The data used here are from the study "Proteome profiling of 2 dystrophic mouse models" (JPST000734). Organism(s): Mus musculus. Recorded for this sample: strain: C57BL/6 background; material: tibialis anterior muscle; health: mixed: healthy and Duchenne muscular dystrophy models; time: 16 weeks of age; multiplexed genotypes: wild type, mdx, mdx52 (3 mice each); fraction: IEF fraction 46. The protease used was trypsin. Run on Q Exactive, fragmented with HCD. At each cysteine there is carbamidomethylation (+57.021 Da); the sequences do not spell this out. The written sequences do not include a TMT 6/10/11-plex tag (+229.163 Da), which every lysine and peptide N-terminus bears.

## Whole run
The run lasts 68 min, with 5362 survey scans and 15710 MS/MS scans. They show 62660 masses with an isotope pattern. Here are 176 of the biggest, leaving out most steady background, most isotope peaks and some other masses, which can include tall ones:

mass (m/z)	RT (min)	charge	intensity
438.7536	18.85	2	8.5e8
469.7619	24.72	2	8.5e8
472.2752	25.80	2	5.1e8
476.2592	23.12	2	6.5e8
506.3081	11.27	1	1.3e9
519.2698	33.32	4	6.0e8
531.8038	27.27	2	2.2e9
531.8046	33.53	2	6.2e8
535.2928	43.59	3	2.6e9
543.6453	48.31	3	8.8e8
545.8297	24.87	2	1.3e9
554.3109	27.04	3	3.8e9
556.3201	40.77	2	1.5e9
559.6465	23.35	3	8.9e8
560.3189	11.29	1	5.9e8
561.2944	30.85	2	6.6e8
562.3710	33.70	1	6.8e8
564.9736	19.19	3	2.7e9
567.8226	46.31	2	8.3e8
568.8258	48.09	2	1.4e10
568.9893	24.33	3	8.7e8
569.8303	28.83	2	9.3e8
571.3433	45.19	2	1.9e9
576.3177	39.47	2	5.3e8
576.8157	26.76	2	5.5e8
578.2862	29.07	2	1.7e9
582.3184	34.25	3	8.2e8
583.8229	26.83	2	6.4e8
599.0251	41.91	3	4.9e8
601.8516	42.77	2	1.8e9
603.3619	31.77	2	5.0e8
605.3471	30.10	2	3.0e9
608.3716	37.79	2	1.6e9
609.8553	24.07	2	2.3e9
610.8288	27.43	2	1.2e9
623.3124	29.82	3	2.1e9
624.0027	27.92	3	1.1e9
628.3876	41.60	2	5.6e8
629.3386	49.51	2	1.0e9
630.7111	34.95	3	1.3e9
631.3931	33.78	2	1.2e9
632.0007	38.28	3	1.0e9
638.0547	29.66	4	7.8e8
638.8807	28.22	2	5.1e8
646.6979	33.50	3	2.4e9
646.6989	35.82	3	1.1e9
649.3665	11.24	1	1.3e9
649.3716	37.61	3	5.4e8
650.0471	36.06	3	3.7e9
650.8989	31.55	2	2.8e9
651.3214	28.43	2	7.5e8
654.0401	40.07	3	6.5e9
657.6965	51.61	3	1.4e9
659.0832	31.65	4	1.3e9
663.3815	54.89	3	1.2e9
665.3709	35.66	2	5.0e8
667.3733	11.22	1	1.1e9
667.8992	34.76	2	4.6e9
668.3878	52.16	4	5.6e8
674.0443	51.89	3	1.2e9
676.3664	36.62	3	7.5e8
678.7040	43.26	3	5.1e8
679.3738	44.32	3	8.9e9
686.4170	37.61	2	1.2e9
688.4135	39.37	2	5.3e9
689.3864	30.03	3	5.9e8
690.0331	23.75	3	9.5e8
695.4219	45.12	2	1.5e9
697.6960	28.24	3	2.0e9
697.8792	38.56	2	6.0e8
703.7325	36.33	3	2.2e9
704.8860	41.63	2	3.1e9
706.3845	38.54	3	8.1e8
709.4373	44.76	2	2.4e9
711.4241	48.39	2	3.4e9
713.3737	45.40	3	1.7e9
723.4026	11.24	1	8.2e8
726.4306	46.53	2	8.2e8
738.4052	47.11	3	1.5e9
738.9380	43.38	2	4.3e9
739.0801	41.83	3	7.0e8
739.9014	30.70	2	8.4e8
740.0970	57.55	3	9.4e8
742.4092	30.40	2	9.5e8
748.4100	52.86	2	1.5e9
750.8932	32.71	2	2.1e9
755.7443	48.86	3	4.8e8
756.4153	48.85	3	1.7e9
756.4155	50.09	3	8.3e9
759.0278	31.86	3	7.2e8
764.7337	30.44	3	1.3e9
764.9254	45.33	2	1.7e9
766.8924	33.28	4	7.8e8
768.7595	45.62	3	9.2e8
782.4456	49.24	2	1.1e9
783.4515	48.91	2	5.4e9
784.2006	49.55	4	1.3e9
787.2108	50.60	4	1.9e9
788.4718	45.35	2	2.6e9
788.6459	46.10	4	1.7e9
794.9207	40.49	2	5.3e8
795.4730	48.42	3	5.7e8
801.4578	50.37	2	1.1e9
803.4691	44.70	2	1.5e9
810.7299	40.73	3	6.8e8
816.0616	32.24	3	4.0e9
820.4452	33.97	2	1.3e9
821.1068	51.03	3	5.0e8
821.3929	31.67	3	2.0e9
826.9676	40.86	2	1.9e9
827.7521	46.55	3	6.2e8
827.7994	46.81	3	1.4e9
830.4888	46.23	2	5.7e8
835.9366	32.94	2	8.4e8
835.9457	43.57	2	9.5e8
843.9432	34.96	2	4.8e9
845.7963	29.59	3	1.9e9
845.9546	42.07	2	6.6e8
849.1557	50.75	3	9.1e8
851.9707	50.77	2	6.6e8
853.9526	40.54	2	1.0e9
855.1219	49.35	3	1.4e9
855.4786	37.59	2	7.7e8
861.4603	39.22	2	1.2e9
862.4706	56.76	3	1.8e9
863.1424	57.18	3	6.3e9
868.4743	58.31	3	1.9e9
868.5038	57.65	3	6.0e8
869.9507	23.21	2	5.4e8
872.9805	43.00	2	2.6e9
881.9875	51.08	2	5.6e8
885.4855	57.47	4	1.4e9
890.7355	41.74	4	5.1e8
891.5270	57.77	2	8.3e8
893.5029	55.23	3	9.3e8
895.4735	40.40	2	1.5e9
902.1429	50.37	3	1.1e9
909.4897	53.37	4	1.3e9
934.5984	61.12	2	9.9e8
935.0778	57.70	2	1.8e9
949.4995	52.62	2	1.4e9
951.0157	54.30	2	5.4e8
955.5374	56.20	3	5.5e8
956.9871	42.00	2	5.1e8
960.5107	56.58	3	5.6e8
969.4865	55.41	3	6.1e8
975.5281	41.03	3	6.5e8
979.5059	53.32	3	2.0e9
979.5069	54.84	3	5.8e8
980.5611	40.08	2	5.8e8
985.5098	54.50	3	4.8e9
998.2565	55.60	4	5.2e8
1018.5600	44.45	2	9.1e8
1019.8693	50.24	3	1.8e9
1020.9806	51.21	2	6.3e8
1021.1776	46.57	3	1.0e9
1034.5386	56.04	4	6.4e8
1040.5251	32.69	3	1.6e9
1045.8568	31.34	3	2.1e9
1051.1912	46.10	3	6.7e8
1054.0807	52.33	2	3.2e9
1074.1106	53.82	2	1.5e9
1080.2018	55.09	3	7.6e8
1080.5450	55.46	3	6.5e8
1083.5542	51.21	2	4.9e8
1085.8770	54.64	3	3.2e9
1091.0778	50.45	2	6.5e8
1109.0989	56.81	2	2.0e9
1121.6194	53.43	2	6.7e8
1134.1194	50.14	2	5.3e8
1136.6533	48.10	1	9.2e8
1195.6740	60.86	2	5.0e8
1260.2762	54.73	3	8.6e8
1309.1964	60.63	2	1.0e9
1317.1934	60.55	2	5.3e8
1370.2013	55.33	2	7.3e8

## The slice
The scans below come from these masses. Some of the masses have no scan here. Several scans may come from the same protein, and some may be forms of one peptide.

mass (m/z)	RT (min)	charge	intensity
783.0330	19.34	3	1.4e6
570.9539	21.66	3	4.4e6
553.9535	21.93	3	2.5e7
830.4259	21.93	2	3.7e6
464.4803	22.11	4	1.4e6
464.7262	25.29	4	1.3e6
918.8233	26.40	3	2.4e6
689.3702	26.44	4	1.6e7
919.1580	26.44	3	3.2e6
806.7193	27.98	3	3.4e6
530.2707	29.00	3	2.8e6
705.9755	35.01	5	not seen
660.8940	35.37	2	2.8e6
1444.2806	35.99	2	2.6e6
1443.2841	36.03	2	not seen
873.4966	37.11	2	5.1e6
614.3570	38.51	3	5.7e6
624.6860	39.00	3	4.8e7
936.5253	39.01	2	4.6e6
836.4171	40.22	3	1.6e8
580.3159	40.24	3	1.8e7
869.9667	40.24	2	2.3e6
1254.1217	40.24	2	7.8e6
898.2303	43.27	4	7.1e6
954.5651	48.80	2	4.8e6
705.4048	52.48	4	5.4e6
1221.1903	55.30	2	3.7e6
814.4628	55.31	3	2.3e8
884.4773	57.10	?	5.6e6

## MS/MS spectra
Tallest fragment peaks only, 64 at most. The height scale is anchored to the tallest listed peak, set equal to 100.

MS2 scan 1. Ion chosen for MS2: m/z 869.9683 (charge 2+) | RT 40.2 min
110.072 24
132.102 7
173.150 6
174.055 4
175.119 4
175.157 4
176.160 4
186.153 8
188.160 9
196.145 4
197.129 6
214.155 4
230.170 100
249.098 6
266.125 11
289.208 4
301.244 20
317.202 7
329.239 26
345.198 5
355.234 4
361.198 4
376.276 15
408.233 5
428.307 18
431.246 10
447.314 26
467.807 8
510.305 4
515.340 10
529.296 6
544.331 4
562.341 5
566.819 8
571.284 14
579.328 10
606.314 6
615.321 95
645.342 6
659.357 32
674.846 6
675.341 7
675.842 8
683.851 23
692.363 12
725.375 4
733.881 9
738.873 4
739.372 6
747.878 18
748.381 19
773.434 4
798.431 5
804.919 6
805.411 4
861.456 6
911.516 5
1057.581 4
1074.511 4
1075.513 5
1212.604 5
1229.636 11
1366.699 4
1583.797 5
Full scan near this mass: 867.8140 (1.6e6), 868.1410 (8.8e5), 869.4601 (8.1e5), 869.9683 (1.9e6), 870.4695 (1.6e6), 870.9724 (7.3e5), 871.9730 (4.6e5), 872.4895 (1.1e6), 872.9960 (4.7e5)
Ion assignments:
132.102	y1 +L
510.305	y4 +HQL
317.202	b1 +S
431.246	b2 +N
544.331	b3 +I
659.357	b4 +D
1057.581	b7 +RLE
529.296	b7^2
1229.636	b9 +GD
615.321	b9^2
1366.699	b10 +H
683.851	b10^2
747.878	b11^2 +Q
355.234	y3-H2O
798.431	b5-NH3
911.516	b6-NH3
1212.604	b9-NH3
606.314	b9-H2O^2
674.846	b10-H2O^2
675.341	b10-NH3^2
738.873	b11-H2O^2
739.372	b11-NH3^2
289.208	a1
861.456	prec-NH3^2
266.125	HQ internal
110.072	imm H
230.170	cleaved tag
675.842	b10-NH3^2+i
748.381	b11^2+i
What it could be:
1. SNIDRLEGDHQLL (99%)
From: Alpha-actinin-3 (Actn3, O88990)

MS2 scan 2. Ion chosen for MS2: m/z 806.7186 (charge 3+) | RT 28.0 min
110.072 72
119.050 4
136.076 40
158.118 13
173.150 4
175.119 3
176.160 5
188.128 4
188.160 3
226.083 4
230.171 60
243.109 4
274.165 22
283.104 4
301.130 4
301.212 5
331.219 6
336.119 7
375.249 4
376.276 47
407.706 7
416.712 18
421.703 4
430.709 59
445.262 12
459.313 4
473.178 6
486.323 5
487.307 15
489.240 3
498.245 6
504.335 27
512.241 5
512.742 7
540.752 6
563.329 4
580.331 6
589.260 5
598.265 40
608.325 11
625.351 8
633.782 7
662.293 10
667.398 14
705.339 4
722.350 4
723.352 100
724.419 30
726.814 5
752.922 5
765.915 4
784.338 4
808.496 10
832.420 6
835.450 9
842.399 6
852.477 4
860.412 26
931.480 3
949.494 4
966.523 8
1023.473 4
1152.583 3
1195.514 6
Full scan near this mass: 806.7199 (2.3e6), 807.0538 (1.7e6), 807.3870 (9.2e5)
Ion assignments:
376.276	y1 +K
504.335	y2 +Q
667.398	y3 +Y
724.419	y4 +G
852.477	y5 +Q
966.523	y6 +N
1152.583	y8 +GE
331.219	b1 +T
445.262	b2 +N
608.325	b3 +Y
723.352	b4 +D
860.412	b5 +H
430.709	b5^2
1023.473	b6 +Y
512.241	b6^2
540.752	b7^2 +G
1195.514	b8 +D
598.265	b8^2
633.782	b9^2 +A
662.293	b10^2 +G
726.814	b11^2 +E
486.323	y2-H2O
487.307	y2-NH3
835.450	y5-NH3
949.494	y6-NH3
705.339	b4-H2O
842.399	b5-H2O
421.703	b5-H2O^2
589.260	b8-H2O^2
580.331	a3
832.420	a5
243.109	NQ internal
301.130	HY internal
336.119	YGD internal
473.178	DHYG internal
110.072	imm H
136.076	imm Y
230.171	cleaved tag
512.742	b6^2+i
What it could be:
1. TNYDHYGDAGENQGYQK (99%)
From: DnaJ homolog subfamily C member 16 (Dnajc16, Q80TN4)

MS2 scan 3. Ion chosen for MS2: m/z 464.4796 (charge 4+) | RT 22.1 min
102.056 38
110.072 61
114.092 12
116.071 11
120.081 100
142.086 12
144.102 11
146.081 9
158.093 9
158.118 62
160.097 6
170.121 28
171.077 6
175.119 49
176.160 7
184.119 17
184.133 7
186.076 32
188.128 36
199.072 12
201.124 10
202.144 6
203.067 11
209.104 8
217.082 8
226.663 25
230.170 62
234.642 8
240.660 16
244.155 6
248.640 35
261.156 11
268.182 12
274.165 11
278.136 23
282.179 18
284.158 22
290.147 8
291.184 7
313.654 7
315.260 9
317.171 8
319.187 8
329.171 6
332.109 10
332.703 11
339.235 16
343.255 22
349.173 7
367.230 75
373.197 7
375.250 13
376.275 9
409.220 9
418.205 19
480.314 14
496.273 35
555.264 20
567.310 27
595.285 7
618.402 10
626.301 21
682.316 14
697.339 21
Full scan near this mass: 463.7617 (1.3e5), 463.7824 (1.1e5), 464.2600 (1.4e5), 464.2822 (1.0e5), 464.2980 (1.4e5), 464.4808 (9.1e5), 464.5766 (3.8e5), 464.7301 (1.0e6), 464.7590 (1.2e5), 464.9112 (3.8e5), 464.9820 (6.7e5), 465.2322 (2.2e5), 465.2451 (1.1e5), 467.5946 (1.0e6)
Ion assignments:
175.119	y1 +R
290.147	y2 +D
418.205	y3 +Q
555.264	y4 +H
278.136	y4^2
626.301	y5 +A
313.654	y5^2
697.339	y6 +A
349.173	y6^2
367.230	b1 +H
184.119	b1^2
496.273	b2 +E
248.640	b2^2
567.310	b3 +A
284.158	b3^2
158.093	y1-NH3
339.235	a1
199.072	ES-H2O internal
203.067	SD internal
209.104	AH internal
217.082	ES internal
332.109	ESD internal
102.056	imm E
110.072	imm H
120.081	imm F
230.170	cleaved tag
What it could be:
1. HEAFESDLAAHQDR (99%)
From: Alpha-actinin-3 (Actn3, O88990) (or a close relative)

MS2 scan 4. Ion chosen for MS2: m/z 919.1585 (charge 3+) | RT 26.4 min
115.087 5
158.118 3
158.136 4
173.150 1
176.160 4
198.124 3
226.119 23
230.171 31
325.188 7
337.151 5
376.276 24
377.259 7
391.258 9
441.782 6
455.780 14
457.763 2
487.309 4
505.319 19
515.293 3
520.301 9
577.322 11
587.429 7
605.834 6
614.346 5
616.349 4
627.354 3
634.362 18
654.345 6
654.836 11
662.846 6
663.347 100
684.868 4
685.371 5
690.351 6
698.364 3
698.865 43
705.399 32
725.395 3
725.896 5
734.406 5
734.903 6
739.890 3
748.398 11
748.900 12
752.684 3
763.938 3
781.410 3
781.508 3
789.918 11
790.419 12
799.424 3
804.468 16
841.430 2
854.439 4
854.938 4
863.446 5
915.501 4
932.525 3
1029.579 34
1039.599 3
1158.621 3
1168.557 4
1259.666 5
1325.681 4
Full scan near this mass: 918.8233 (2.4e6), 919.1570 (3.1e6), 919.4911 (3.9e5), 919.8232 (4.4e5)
Ion assignments:
376.276	y1 +K
505.319	y2 +E
634.362	y3 +E
705.399	y4 +A
804.468	y5 +V
932.525	y6 +Q
1029.579	y7 +P
515.293	y7^2
1158.621	y8 +E
1259.666	y9 +T
587.429	b1 +K
781.508	b3 +GH
391.258	b3^2
455.780	b4^2 +E
1039.599	b5 +E
520.301	b5^2
577.322	b6^2 +N
605.834	b7^2 +G
1325.681	b8 +D
663.347	b8^2
698.865	b9^2 +A
748.398	b10^2 +V
863.446	b12^2 +TE
487.309	y2-H2O
616.349	y3-H2O
915.501	y6-NH3
457.763	y6-H2O^2
654.345	b8-H2O^2
654.836	b8-NH3^2
690.351	b9-NH3^2
739.890	b10-NH3^2
789.918	b11-H2O^2
854.439	b12-H2O^2
854.938	b12-NH3^2
198.124	PQ-CO internal
226.119	PQ internal
325.188	PQV internal
230.171	cleaved tag
748.900	b10^2+i
790.419	b11-H2O^2+i
What it could be:
1. KGHEENGDAVTEPQVAEEK picked at isotope +1 (99%)
From: ATP-binding cassette sub-family F member 2 (Abcf2, Q99LE6)

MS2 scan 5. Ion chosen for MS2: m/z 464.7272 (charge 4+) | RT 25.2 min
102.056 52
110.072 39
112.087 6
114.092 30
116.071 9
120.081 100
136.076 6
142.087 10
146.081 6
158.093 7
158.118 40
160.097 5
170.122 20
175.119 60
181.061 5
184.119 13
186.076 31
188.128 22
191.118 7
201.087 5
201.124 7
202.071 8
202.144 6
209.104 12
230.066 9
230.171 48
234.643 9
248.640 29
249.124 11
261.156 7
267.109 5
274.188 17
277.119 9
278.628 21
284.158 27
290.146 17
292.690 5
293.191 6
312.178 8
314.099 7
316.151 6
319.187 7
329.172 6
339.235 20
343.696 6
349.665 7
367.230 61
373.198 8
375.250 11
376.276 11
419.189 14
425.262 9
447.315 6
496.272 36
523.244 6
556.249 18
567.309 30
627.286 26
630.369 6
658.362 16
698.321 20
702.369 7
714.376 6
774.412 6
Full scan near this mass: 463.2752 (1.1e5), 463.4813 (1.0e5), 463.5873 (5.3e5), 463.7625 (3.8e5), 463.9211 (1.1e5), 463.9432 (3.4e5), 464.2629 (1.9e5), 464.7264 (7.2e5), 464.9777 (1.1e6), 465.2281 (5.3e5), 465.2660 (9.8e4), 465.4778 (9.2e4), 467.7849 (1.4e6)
Against scan 3, this peptide measures about 0.99 Da heavier. Recurring here: that scan's b1, b1^2, b2, b2^2, b3, b3^2, y1 and y2. Shifted by that mass, divided by the ion's charge: that scan's y3 to 419.189, y4 to 556.249, y4^2 to 278.628, y5 to 627.286, y6 to 698.321.
Ion assignments:
175.119	y1 +R
290.146	y2 +D
419.189	y3 +Q[Deamidated]
556.249	y4 +H
278.628	y4^2
627.286	y5 +A
698.321	y6 +A
349.665	y6^2
367.230	b1 +H
184.119	b1^2
496.272	b2 +E
248.640	b2^2
567.309	b3 +A
284.158	b3^2
714.376	b4 +F
523.244	b7^2 +ESD
158.093	y1-NH3
339.235	a1
201.087	EA internal
209.104	AH internal
249.124	FE-CO internal
267.109	HQ[Deamidated] internal
277.119	FE internal
316.151	SDL internal
102.056	imm E
110.072	imm H
112.087	imm R-NH3
120.081	imm F
230.171	cleaved tag
What it could be:
1. HEAFESDLAAHQ[Deamidated]DR (99%)
From: Alpha-actinin-3 (Actn3, O88990) (or a close relative)

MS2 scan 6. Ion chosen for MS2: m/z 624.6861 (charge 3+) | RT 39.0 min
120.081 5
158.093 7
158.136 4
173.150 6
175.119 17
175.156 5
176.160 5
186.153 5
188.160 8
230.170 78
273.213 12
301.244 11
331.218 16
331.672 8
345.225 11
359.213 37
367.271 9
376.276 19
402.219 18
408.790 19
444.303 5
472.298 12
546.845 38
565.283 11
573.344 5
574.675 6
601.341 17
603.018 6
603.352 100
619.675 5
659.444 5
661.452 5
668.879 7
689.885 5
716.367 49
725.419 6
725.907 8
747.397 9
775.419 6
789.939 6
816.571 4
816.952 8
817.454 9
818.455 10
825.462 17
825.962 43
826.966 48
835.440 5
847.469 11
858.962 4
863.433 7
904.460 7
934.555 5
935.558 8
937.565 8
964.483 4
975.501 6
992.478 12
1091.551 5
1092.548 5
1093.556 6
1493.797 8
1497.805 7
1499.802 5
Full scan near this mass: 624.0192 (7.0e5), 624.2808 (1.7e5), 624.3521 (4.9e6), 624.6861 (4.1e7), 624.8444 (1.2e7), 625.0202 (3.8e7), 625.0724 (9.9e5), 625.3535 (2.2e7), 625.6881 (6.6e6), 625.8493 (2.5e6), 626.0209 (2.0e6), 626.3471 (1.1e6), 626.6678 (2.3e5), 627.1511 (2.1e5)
Ion assignments:
376.276	y1 +K
367.271	y2^2 +K
359.213	b1 +E
472.298	b2 +L
601.341	b3 +E
716.367	b4 +D
863.433	b5 +F
992.478	b6 +E
816.571	y3-CH4SO
331.218	a1
444.303	a2
573.344	a3
835.440	a5
964.483	a6
603.352	prec-CH4SO^3
120.081	imm F
230.170	cleaved tag
What it could be:
1. ELEDFEM[Oxidation]KK (99%)
From: ATP-binding cassette sub-family F member 2 (Abcf2, Q99LE6)

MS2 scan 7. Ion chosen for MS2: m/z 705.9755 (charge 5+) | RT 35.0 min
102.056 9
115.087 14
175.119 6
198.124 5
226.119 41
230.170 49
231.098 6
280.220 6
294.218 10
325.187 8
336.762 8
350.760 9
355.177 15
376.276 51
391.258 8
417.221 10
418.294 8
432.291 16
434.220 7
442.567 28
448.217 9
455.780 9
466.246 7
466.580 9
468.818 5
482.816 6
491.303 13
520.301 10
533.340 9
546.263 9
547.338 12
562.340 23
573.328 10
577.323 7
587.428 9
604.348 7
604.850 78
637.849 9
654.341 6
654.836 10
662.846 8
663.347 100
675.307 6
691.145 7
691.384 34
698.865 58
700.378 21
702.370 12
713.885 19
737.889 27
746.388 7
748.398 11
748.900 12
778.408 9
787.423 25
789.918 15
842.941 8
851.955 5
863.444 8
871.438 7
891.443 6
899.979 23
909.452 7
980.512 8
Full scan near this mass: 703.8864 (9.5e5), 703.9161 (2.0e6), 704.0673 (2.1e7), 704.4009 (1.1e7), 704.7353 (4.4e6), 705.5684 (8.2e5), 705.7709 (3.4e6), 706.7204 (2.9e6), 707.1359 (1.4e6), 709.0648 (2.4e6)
Ion assignments:
175.119	y1 +R
417.221	y4 +ANG
546.263	y5 +E
675.307	y6 +E
573.328	y8^2 +KI
637.849	y9^2 +E
702.370	y10^2 +E
737.889	y11^2 +A
787.423	y12^2 +V
899.979	y14^2 +PQ
587.428	b1 +K
294.218	b1^2
391.258	b3^2 +GH
455.780	b4^2 +E
520.301	b5^2 +E
577.323	b6^2 +N
663.347	b8^2 +GD
442.567	b8^3
698.865	b9^2 +A
466.246	b9^3
748.398	b10^2 +V
863.444	b12^2 +TE
842.941	y13-NH3^2
654.341	b8-H2O^2
654.836	b8-NH3^2
789.918	b11-H2O^2
198.124	PQ-CO internal
226.119	PQ internal
231.098	TE internal
325.187	PQV internal
102.056	imm E
230.170	cleaved tag
466.580	b9^3+i
748.900	b10^2+i
What it could be:
1. KGHEENGDAVTEPQVAEEKIEEANGR picked at isotope +2 (99%)
From: ATP-binding cassette sub-family F member 2 (Abcf2, Q99LE6)

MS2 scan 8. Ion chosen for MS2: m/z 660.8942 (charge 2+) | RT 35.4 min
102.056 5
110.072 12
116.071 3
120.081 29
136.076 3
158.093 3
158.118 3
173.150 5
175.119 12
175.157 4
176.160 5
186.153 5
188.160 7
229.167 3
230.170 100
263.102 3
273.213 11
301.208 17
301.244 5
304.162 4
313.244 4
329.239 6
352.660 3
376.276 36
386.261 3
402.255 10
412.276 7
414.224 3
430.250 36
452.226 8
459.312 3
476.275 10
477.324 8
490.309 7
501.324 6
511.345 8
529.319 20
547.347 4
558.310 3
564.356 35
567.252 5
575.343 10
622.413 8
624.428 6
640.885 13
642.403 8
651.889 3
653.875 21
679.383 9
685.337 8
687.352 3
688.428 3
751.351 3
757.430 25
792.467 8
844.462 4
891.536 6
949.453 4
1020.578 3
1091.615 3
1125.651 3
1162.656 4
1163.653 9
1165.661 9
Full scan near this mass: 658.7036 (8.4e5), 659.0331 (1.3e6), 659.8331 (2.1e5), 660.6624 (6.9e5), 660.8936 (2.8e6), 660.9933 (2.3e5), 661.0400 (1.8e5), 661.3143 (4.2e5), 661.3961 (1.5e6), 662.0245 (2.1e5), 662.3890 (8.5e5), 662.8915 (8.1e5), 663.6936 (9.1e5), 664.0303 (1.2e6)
Ion assignments:
376.276	y1 +K
477.324	y2 +T
564.356	y3 +S
679.383	y4 +D
792.467	y5 +L
891.536	y6 +V
1020.578	y7 +E
301.208	b1 +A
430.250	b2 +E
529.319	b3 +V
642.403	b4 +L
757.430	b5 +D
844.462	b6 +S
459.312	y2-H2O
273.213	a1
402.255	a2
501.324	a3
651.889	prec-H2O^2
102.056	imm E
230.170	cleaved tag
What it could be:
1. AEVLDSTK (99%)
From: Cytochrome b-c1 complex subunit Rieske, mitochondrial (Uqcrfs1, Q9CR68)
Likely also present: VM[Oxidation]VIVTDGESHDNYR [z=3] - y1 175.119, y3 452.226, b2 476.275, y4 567.252, b3 575.343, b4 688.428

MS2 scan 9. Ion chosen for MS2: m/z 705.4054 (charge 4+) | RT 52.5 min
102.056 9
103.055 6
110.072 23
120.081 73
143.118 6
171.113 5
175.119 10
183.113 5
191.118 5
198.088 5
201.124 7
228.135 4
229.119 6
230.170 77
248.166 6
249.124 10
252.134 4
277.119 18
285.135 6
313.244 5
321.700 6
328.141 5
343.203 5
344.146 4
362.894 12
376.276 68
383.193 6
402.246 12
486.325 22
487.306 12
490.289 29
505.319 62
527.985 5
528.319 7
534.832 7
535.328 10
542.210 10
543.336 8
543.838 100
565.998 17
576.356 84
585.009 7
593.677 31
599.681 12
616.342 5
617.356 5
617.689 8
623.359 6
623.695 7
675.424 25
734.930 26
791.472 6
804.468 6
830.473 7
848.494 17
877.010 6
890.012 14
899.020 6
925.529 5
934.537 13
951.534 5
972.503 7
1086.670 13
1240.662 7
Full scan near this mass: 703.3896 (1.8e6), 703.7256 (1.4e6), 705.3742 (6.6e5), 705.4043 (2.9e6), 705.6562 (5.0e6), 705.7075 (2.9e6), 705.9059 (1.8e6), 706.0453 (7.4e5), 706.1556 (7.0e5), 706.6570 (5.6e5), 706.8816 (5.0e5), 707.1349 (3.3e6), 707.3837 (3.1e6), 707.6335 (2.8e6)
Ion assignments:
376.276	y1 +K
505.319	y2 +E
576.356	y3 +A
675.424	y4 +V
804.468	y5 +E
951.534	y6 +F
486.325	b4^2
1086.670	b5 +D
543.838	b5^2
362.894	b5^3
734.930	b9^2
490.289	b9^3
791.472	b10^2 +L
527.985	b10^3
848.494	b11^2 +N
565.998	b11^3
899.020	b12^2 +T
599.681	b12^3
934.537	b13^2 +A
623.359	b13^3
487.306	y2-H2O
534.832	b5-H2O^2
535.328	b5-NH3^2
890.012	b12-H2O^2
925.529	b13-H2O^2
143.118	IG-CO internal
171.113	IG internal
201.124	N[Deamidated]L-CO internal
228.135	LN internal
229.119	N[Deamidated]L internal
249.124	FE-CO internal
277.119	FE internal
383.193	DPIG internal
102.056	imm E
120.081	imm F
230.170	cleaved tag
528.319	b10^3+i
623.695	b13^3+i
What it could be:
1. LRKDDPIGN[Deamidated]LNTAFEVAEK (95%)
From: Alpha-actinin-3 (Actn3, O88990)

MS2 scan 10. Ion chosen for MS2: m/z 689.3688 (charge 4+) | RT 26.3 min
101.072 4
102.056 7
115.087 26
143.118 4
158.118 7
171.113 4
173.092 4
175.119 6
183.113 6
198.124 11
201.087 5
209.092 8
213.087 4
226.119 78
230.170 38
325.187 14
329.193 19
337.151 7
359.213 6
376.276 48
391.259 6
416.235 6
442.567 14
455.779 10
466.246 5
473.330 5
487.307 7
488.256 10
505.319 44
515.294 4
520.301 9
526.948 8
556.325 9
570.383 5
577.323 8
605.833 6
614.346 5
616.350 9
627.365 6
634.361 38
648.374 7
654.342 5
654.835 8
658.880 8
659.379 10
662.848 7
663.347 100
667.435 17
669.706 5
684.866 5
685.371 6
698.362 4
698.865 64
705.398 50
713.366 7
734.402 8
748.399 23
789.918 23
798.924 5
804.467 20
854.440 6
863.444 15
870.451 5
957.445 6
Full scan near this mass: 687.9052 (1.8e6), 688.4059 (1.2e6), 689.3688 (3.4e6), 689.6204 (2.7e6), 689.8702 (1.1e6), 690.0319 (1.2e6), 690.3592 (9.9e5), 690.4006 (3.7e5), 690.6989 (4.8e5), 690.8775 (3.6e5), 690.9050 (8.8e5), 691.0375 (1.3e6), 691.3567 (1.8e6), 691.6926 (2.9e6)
Ion assignments:
376.276	y1 +K
505.319	y2 +E
634.361	y3 +E
705.398	y4 +A
804.467	y5 +V
515.294	y7^2 +PQ
391.259	b3^2 +KGH
455.779	b4^2 +E
520.301	b5^2 +E
577.323	b6^2 +N
605.833	b7^2 +G
663.347	b8^2 +D
442.567	b8^3
698.865	b9^2 +A
466.246	b9^3
748.399	b10^2 +V
798.924	b11^2 +T
863.444	b12^2 +E
487.307	y2-H2O
616.350	y3-H2O
654.342	b8-H2O^2
654.835	b8-NH3^2
789.918	b11-H2O^2
854.440	b12-H2O^2
684.866	prec-H2O^4
143.118	AV-CO internal
171.113	AV internal
173.092	AE-CO internal
198.124	PQ-CO internal
201.087	AE internal
226.119	PQ internal
325.187	PQV internal
101.072	imm Q
102.056	imm E
230.170	cleaved tag
What it could be:
1. KGHEENGDAVTEPQVAEEK (99%)
From: ATP-binding cassette sub-family F member 2 (Abcf2, Q99LE6)

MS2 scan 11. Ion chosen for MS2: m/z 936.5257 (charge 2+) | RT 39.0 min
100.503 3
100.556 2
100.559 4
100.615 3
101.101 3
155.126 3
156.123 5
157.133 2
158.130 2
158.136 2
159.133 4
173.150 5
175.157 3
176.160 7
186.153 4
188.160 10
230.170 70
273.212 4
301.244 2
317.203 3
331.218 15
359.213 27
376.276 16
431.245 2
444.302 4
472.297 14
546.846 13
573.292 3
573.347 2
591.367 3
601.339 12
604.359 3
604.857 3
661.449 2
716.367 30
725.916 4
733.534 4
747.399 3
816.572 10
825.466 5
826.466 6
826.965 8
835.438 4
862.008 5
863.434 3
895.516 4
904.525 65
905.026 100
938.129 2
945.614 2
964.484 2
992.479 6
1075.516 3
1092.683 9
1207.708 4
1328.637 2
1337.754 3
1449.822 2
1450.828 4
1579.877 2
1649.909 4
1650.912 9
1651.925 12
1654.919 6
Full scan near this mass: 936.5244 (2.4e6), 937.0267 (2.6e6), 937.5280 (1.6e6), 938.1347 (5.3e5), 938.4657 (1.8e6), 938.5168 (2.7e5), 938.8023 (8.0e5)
Same neutral mass as scan 6, at another charge and at about the same time. The peaks in common include scan 6's b1, b2, b3, b4, b5, b6 and y1.
Ion assignments:
376.276	y1 +K
733.534	y2 +K
359.213	b1 +E
472.297	b2 +L
601.339	b3 +E
716.367	b4 +D
863.434	b5 +F
992.479	b6 +E
816.572	y3-CH4SO
945.614	y4-CH4SO
1092.683	y5-CH4SO
1207.708	y6-CH4SO
1075.516	b7-CH4SO
331.218	a1
444.302	a2
573.347	a3
835.438	a5
964.484	a6
904.525	prec-CH4SO^2
230.170	cleaved tag
905.026	prec-CH4SO^2+i
What it could be:
1. ELEDFEM[Oxidation]KK (99%)
From: ATP-binding cassette sub-family F member 2 (Abcf2, Q99LE6)

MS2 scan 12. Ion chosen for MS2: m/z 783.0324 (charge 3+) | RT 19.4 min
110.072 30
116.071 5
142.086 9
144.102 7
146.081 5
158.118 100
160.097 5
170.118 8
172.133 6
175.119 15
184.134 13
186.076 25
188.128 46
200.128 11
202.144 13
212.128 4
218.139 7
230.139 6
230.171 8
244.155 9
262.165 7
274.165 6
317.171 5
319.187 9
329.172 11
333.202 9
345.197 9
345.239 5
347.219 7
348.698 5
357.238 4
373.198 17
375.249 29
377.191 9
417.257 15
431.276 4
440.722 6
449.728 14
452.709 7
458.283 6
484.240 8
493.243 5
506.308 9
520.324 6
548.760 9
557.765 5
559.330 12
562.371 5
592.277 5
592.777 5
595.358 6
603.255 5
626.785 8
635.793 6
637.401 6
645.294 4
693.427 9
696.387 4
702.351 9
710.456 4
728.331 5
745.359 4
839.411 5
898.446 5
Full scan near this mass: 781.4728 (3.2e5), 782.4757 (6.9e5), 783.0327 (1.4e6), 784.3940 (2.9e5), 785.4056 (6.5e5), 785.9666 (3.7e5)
Ion assignments:
175.119	y1 +R
345.197	b1 +D
458.283	b2 +L
559.330	b3 +T
696.387	b4 +H
348.698	b4^2
898.446	b6 +SD
449.728	b6^2
493.243	b7^2 +S
557.765	b8^2 +E
645.294	y5-NH3
745.359	y6-CH4SO
440.722	b6-H2O^2
484.240	b7-H2O^2
548.760	b8-H2O^2
592.277	b9-H2O^2
635.793	b10-H2O^2
110.072	imm H
230.171	cleaved tag
592.777	b9-H2O^2+i
What it could be:
1. DLTHSDSESSLHM[Oxidation]SDRQ[Deamidated]R (35%)
2. another sequence or form (65%)
From: Stromal interaction molecule 1 (Stim1, P70302), if the peptide is right

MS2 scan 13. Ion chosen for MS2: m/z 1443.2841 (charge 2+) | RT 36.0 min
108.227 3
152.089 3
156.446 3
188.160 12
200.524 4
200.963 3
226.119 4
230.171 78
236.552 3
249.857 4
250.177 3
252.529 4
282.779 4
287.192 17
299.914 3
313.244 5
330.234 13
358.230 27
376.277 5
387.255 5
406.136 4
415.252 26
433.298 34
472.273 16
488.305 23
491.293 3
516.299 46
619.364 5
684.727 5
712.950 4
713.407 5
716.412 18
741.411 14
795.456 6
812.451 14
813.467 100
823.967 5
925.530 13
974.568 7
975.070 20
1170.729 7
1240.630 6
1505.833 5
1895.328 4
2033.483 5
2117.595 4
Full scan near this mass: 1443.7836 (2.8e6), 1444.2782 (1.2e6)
Ion assignments:
376.277	y1 +K
433.298	y2 +G
619.364	y4 +GE
716.412	y5 +P
813.467	y6 +P
1170.729	y7 +K
287.192	b1 +G
358.230	b2 +A
415.252	b3 +G
516.299	b4 +T
741.411	b6 +PQ
812.451	b7 +A
925.530	b8 +L
1240.630	b11 +AED
795.456	y6-H2O
330.234	a2
387.255	a3
488.305	a4
226.119	PQ internal
230.171	cleaved tag
What it could be:
1. GAGTPQALAEDSASTEKPPGEGK (99%)
From: Heat shock protein beta-3 (Hspb3, Q9QZ57)

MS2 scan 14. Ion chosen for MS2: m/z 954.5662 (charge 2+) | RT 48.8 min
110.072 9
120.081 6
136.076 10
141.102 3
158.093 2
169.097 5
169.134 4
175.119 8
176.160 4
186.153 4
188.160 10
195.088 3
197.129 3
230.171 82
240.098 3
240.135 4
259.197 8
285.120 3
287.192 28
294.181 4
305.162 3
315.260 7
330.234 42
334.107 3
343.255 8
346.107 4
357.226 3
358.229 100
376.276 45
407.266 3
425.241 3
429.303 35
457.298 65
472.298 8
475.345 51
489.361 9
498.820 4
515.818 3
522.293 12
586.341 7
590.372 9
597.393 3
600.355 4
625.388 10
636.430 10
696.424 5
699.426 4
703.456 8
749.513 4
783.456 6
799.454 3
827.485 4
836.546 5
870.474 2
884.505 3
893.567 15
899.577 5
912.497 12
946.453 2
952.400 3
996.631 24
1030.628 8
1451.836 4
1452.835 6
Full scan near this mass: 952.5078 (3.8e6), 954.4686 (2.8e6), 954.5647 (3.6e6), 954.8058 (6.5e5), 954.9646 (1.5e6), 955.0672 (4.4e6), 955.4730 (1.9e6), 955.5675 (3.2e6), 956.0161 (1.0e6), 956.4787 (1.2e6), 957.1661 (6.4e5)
Ion assignments:
376.276	y1 +K
475.345	y2 +V
590.372	y3 +D
703.456	y4 +L
899.577	y6 +PV
996.631	y7 +P
498.820	y7^2
1451.836	y12
287.192	b1 +G
358.229	b2 +A
457.298	b3 +V
625.388	b5 +PA
696.424	b6 +A
783.456	b7 +S
912.497	b8 +E
259.197	a1
330.234	a2
429.303	a3
597.393	a5
884.505	a8
141.102	PA-CO internal
169.097	PA internal
169.134	VP-CO internal
197.129	VP internal
240.135	PAA internal
294.181	PPV internal
407.266	PPVL internal
425.241	PVLD internal
522.293	PPVLD internal
230.171	cleaved tag
1452.835	y12+i
What it could be:
1. GAVPAASEPPVLDVK (99%)
From: Cytochrome b-c1 complex subunit Rieske, mitochondrial (Uqcrfs1, Q9CR68)

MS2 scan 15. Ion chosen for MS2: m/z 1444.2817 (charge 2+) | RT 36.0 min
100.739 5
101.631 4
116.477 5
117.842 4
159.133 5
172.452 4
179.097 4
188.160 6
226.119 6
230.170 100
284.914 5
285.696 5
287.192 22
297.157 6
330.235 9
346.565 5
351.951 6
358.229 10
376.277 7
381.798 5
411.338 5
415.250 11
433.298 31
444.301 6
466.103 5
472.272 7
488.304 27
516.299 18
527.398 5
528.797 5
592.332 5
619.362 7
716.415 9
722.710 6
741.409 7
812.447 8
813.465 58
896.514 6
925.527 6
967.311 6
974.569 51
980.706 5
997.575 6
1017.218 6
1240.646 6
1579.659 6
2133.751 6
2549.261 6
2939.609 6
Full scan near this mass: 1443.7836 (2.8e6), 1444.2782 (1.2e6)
Ion assignments:
376.277	y1 +K
433.298	y2 +G
619.362	y4 +GE
716.415	y5 +P
813.465	y6 +P
287.192	b1 +G
358.229	b2 +A
415.250	b3 +G
516.299	b4 +T
741.409	b6 +PQ
812.447	b7 +A
925.527	b8 +L
1240.646	b11 +AED
330.235	a2
488.304	a4
297.157	PQA internal
230.170	cleaved tag
What it could be:
1. GAGTPQALAEDSASTEKPPGEGK picked at isotope +2 (99%)
From: Heat shock protein beta-3 (Hspb3, Q9QZ57)

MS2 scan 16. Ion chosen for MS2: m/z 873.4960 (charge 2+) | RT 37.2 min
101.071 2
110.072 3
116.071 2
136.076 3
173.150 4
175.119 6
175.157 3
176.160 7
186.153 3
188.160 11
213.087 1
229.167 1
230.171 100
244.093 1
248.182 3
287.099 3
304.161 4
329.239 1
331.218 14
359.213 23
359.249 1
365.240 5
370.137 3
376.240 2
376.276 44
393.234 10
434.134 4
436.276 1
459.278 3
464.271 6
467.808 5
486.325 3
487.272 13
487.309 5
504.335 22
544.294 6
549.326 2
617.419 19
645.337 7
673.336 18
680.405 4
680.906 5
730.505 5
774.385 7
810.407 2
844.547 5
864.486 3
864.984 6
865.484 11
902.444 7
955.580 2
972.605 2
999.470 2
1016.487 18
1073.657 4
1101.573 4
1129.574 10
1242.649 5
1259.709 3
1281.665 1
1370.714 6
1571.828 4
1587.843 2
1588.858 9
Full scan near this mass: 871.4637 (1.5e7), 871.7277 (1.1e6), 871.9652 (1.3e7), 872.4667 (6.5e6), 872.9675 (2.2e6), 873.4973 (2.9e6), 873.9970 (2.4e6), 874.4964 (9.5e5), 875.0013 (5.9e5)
Ion assignments:
376.276	y1 +K
504.335	y2 +Q
617.419	y3 +L
730.505	y4 +I
844.547	y5 +N
972.605	y6 +Q
1073.657	y7 +T
1259.709	y9 +GE
359.213	b1 +E
487.272	b2 +Q
544.294	b3 +G
673.336	b4 +E
774.385	b5 +T
902.444	b6 +Q
1016.487	b7 +N
1129.574	b8 +I
1242.649	b9 +L
1370.714	b10 +Q
359.249	y1-NH3
486.325	y2-H2O
487.309	y2-NH3
955.580	y6-NH3
331.218	a1
459.278	a2
645.337	a4
1101.573	a8
864.486	prec-H2O^2
864.984	prec-NH3^2
101.071	imm Q
230.171	cleaved tag
865.484	prec-NH3^2+i
What it could be:
1. EQGETQNILQK (99%)
From: Plasma kallikrein (Klkb1, P26262)

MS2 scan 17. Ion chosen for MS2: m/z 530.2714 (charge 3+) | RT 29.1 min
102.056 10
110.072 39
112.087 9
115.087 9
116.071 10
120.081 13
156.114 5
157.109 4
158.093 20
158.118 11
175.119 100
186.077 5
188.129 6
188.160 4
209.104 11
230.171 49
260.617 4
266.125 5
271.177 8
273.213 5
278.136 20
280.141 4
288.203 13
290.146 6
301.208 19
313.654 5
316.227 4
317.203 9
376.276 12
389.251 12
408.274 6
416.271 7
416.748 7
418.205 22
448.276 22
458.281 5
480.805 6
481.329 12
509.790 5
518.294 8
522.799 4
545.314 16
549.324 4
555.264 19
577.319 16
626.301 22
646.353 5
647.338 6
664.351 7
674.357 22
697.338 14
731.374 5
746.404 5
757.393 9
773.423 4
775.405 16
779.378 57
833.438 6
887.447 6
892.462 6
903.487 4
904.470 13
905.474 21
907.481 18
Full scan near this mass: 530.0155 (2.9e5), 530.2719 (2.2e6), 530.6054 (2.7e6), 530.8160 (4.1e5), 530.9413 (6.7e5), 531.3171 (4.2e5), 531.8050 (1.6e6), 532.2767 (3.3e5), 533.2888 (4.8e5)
Compared with scan 3, the neutral mass is about 266.10 Da lighter. Shared peaks include that scan's y1, y2, y3, y4, y4^2, y5, y5^2 and y6. Moved by the same mass: that scan's b3 to 301.208 (b1 here).
Ion assignments:
175.119	y1 +R
290.146	y2 +D
418.205	y3 +Q
555.264	y4 +H
278.136	y4^2
626.301	y5 +A
313.654	y5^2
697.338	y6 +A
301.208	b1 +A
448.276	b2 +F
577.319	b3 +E
664.351	b4 +S
779.378	b5 +D
892.462	b6 +L
157.109	y1-H2O
158.093	y1-NH3
273.213	a1
549.324	a3
209.104	AH internal
266.125	HQ internal
280.141	AAH internal
102.056	imm E
110.072	imm H
112.087	imm R-NH3
120.081	imm F
230.171	cleaved tag
What it could be:
1. AFESDLAAHQDR (99%)
From: Alpha-actinin-3 (Actn3, O88990) (or a close relative)

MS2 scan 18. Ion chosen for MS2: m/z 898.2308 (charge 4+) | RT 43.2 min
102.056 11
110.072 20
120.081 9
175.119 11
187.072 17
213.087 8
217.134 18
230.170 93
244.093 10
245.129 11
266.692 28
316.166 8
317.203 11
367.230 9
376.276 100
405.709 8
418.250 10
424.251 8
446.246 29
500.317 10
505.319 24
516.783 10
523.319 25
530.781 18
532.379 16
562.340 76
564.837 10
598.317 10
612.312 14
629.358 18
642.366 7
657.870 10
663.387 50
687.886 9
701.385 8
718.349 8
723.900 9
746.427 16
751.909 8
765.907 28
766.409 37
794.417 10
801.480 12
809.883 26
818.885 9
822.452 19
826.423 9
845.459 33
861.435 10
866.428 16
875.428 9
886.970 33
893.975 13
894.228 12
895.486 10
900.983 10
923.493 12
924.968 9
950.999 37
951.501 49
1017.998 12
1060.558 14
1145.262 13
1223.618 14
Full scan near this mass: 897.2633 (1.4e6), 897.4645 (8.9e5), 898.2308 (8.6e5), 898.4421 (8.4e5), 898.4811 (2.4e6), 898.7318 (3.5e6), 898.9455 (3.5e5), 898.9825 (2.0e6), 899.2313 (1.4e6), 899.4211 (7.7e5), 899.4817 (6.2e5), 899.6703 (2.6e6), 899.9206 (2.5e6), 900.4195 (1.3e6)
Ion assignments:
376.276	y1 +K
532.379	y2 +R
266.692	y2^2
801.480	y5 +GPD
687.886	y11^2
845.459	y14^2 +PFA
317.203	b1 +S
446.246	b2 +E
642.366	b4 +PV
500.317	b5^2 +K
564.837	b6^2 +E
629.358	b7^2 +E
657.870	b8^2 +G
701.385	b9^2 +S
765.907	b10^2 +E
822.452	b11^2 +L
886.970	b12^2 +E
950.999	b13^2 +Q
900.983	y15-NH3^2
418.250	a2
893.975	prec-NH3^4
316.166	PFA internal
102.056	imm E
120.081	imm F
230.170	cleaved tag
766.409	b10^2+i
894.228	prec-NH3^4+i
951.501	b13^2+i
What it could be:
1. SEPVKEEGSELEQPFAQATSSVGPDRK (99%)
From: Scaffold attachment factor B1 (Safb, D3YXK2) (or a close relative)

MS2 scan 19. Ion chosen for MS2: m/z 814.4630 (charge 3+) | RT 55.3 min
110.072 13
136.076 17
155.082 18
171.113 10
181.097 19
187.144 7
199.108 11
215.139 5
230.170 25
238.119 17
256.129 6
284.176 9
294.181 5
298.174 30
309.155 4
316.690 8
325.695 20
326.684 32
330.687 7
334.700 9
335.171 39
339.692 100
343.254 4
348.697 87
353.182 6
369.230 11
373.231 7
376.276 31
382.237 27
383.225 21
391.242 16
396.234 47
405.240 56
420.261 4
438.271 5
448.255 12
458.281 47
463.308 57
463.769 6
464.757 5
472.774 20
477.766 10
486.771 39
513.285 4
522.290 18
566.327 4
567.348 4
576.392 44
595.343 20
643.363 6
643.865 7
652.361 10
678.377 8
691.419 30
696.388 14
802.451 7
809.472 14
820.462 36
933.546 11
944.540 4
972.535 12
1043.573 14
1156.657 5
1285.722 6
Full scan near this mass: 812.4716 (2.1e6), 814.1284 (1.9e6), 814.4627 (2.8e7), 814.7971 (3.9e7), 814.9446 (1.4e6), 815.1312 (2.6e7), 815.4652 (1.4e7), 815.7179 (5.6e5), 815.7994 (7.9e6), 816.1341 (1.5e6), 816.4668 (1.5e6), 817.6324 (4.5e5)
Ion assignments:
376.276	y1 +K
463.308	y2 +S
576.392	y3 +L
691.419	y4 +D
820.462	y5 +E
933.546	y6 +I
566.327	y8^2 +PT
1285.722	y10 +PG
643.363	y10^2
343.254	b1 +L
458.281	b2 +D
595.343	b3 +H
298.174	b3^2
696.388	b4 +T
348.697	b4^2
809.472	b5 +L
405.240	b5^2
972.535	b6 +Y
486.771	b6^2
1043.573	b7 +A
522.290	b7^2
1156.657	b8 +L
802.451	y5-H2O
678.377	b4-H2O
339.692	b4-H2O^2
396.234	b5-H2O^2
477.766	b6-H2O^2
513.285	b7-H2O^2
567.348	a3
944.540	a6
155.082	PG internal
171.113	PT-CO internal
181.097	PT-H2O internal
187.144	TL-CO internal
199.108	PT internal
215.139	TL internal
238.119	GPT-H2O internal
256.129	GPT internal
353.182	PGPT internal
110.072	imm H
136.076	imm Y
230.170	cleaved tag
643.865	y10^2+i
What it could be:
1. LDHTLYALPGPTIEDLSK (99%)
From: Heat shock protein beta-3 (Hspb3, Q9QZ57)

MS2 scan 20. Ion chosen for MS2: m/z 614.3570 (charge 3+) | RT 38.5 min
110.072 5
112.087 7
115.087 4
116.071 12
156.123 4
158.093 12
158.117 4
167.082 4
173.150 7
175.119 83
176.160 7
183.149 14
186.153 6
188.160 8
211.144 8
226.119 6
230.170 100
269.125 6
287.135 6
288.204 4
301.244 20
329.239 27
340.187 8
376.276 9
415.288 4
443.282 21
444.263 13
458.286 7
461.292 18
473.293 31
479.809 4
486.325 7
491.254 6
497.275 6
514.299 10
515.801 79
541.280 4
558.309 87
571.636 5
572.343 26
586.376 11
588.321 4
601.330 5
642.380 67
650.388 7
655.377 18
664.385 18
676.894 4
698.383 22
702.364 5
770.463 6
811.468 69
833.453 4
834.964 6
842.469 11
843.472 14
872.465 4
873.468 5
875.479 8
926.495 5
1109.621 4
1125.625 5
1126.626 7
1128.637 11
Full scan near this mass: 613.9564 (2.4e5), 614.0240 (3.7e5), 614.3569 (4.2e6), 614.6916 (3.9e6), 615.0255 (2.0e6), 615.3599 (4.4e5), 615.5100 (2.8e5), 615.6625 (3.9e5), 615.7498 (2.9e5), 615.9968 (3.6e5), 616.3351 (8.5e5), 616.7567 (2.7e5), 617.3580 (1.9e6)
Ion assignments:
175.119	y1 +R
514.299	y4 +PIE
601.330	y5 +S
698.383	y6 +P
811.468	y7 +L
926.495	y8 +D
642.380	y9^2 +K
329.239	b1 +V
443.282	b2 +N
558.309	b3 +N[Deamidated]
458.286	b4^2 +K
515.801	b5^2 +D
572.343	b6^2 +L
664.385	b8^2 +PS
158.093	y1-NH3
287.135	y2-NH3
497.275	y4-NH3
541.280	b3-NH3
655.377	b8-H2O^2
301.244	a1
415.288	a2
183.149	LP-CO internal
211.144	LP internal
340.187	PIE internal
473.293	N[Deamidated]K internal
586.376	KDL internal
588.321	N[Deamidated]KD internal
702.364	NN[Deamidated]KD internal
112.087	imm R-NH3
230.170	cleaved tag
What it could be:
1. VNN[Deamidated]KDLPSPIER (95%)
From: Immunoglobulin heavy constant gamma 2B (Ighg2b, P01867)

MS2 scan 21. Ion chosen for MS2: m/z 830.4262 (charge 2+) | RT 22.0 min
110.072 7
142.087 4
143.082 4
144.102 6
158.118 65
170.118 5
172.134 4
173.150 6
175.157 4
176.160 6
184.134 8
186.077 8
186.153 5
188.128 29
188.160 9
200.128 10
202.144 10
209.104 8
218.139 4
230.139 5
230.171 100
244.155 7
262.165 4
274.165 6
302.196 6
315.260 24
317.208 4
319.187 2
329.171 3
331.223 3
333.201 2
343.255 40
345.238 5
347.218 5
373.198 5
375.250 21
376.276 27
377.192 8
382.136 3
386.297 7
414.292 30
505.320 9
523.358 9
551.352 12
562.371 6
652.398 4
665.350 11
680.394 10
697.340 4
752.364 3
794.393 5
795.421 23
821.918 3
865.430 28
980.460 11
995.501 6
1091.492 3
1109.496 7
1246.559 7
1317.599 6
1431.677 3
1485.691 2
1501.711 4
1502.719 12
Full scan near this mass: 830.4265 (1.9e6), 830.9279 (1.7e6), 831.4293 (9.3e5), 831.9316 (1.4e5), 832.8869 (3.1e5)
Ion assignments:
376.276	y1 +K
505.320	y2 +E
665.350	y3 +C
794.393	y4 +E
865.430	y5 +A
980.460	y6 +D
1109.496	y7 +E
1246.559	y8 +H
1317.599	y9 +A
343.255	b1 +L
414.292	b2 +A
551.352	b3 +H
680.394	b4 +E
795.421	b5 +D
995.501	b7 +AE
1091.492	y7-H2O
315.260	a1
386.297	a2
523.358	a3
652.398	a4
821.918	prec-NH3^2
209.104	AH internal
382.136	HED internal
110.072	imm H
230.171	cleaved tag
What it could be:
1. LAHEDAECEK (99%)
From: ATP-binding cassette sub-family F member 2 (Abcf2, Q99LE6)

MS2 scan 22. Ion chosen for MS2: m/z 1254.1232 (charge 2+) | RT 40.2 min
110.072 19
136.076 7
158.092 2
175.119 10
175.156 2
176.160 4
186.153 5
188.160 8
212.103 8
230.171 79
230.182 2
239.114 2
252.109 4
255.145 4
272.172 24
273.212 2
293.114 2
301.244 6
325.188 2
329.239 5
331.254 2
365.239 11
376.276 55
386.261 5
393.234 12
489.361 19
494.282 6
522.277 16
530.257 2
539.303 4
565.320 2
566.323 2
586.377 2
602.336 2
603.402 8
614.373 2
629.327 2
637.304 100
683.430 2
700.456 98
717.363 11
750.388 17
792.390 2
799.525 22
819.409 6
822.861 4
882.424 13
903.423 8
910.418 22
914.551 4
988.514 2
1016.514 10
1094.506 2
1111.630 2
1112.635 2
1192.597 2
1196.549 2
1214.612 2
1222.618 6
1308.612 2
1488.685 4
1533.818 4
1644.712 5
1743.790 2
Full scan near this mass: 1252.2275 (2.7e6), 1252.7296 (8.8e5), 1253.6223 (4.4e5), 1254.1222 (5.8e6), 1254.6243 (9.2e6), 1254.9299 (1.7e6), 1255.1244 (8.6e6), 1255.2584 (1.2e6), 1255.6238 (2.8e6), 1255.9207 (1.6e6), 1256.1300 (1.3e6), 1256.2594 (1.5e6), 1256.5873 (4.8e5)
Ion assignments:
376.276	y1 +K
489.361	y2 +I
603.402	y3 +N
700.456	y4 +P
799.525	y5 +V
914.551	y6 +D
393.234	b1 +Y
522.277	b2 +E
637.304	b3 +D
750.388	b4 +I
910.418	b5 +C
1094.506	b7 +PS
586.377	y3-NH3
683.430	y4-NH3
1111.630	y8-CH4SO
1533.818	y12-CH4SO
1644.712	b12-CH4SO
1743.790	b13-CH4SO
365.239	a1
494.282	a2
882.424	a5
212.103	PN internal
239.114	TH internal
252.109	HN internal
325.188	PNI internal
110.072	imm H
136.076	imm Y
230.171	cleaved tag
1112.635	y8-CH4SO+i
What it could be:
1. YEDICPSTHNM[Oxidation]DVPNIK (99%)
From: Eukaryotic translation initiation factor 5A-1 (Eif5a, P63242) (or a close relative)

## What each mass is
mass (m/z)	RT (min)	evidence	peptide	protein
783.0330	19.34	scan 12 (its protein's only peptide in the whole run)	DLTHSDSESSLHM[Oxidation]SDRQ[Deamidated]R (only a guess)	Stim1, if the peptide is right (rests on one peptide)
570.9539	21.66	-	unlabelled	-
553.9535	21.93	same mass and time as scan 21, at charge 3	LAHEDAECEK	Abcf2
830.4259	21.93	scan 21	LAHEDAECEK	Abcf2
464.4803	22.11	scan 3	HEAFESDLAAHQDR	Actn3 (or a close relative)
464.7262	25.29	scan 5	HEAFESDLAAHQ[Deamidated]DR	Actn3 (or a close relative)
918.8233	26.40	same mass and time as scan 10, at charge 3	KGHEENGDAVTEPQVAEEK	Abcf2
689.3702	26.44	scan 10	KGHEENGDAVTEPQVAEEK	Abcf2
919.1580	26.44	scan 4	KGHEENGDAVTEPQVAEEK picked at isotope +1	Abcf2
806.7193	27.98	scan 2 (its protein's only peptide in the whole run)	TNYDHYGDAGENQGYQK	Dnajc16 (rests on one peptide)
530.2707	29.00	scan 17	AFESDLAAHQDR	Actn3 (or a close relative)
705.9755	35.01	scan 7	KGHEENGDAVTEPQVAEEKIEEANGR picked at isotope +2	Abcf2
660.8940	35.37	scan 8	AEVLDSTK	Uqcrfs1
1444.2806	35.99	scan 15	GAGTPQALAEDSASTEKPPGEGK picked at isotope +2	Hspb3
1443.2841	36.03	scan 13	GAGTPQALAEDSASTEKPPGEGK	Hspb3
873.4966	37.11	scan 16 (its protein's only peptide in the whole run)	EQGETQNILQK	Klkb1 (rests on one peptide)
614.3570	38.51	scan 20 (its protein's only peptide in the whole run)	VNN[Deamidated]KDLPSPIER	Ighg2b (rests on one peptide)
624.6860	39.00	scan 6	ELEDFEM[Oxidation]KK	Abcf2
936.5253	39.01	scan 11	ELEDFEM[Oxidation]KK	Abcf2
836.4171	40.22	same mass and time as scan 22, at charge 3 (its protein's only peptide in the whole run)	YEDICPSTHNM[Oxidation]DVPNIK	Eif5a (or a close relative) (rests on one peptide)
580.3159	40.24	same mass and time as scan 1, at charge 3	SNIDRLEGDHQLL	Actn3
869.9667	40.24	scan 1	SNIDRLEGDHQLL	Actn3
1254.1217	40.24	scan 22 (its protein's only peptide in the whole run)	YEDICPSTHNM[Oxidation]DVPNIK	Eif5a (or a close relative) (rests on one peptide)
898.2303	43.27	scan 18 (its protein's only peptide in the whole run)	SEPVKEEGSELEQPFAQATSSVGPDRK	Safb (or a close relative) (rests on one peptide)
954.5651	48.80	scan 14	GAVPAASEPPVLDVK	Uqcrfs1
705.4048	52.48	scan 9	LRKDDPIGN[Deamidated]LNTAFEVAEK	Actn3
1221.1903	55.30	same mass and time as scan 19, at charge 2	LDHTLYALPGPTIEDLSK	Hspb3
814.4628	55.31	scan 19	LDHTLYALPGPTIEDLSK	Hspb3
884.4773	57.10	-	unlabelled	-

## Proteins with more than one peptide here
- Scans 1, 3, 5, 9 and 17: 4 peptides of Alpha-actinin-3 (Actn3, O88990). These scans cover residues 209-227, 450-463 and 696-708 of its 900 residues. 2 of the peptides could also come from a close relative.
- Scans 4, 6, 7, 10, 11 and 21: 4 peptides of ATP-binding cassette sub-family F member 2 (Abcf2, Q99LE6). These scans cover residues 25-50, 64-72 and 184-193 of its 628 residues.
- Scans 8 and 14: 2 peptides of Cytochrome b-c1 complex subunit Rieske, mitochondrial (Uqcrfs1, Q9CR68). These scans cover residues 32-46 and 94-101 of its 274 residues.
- Scans 13, 15 and 19: 2 peptides of Heat shock protein beta-3 (Hspb3, Q9QZ57). These scans cover residues 30-47 and 50-72 of its 154 residues.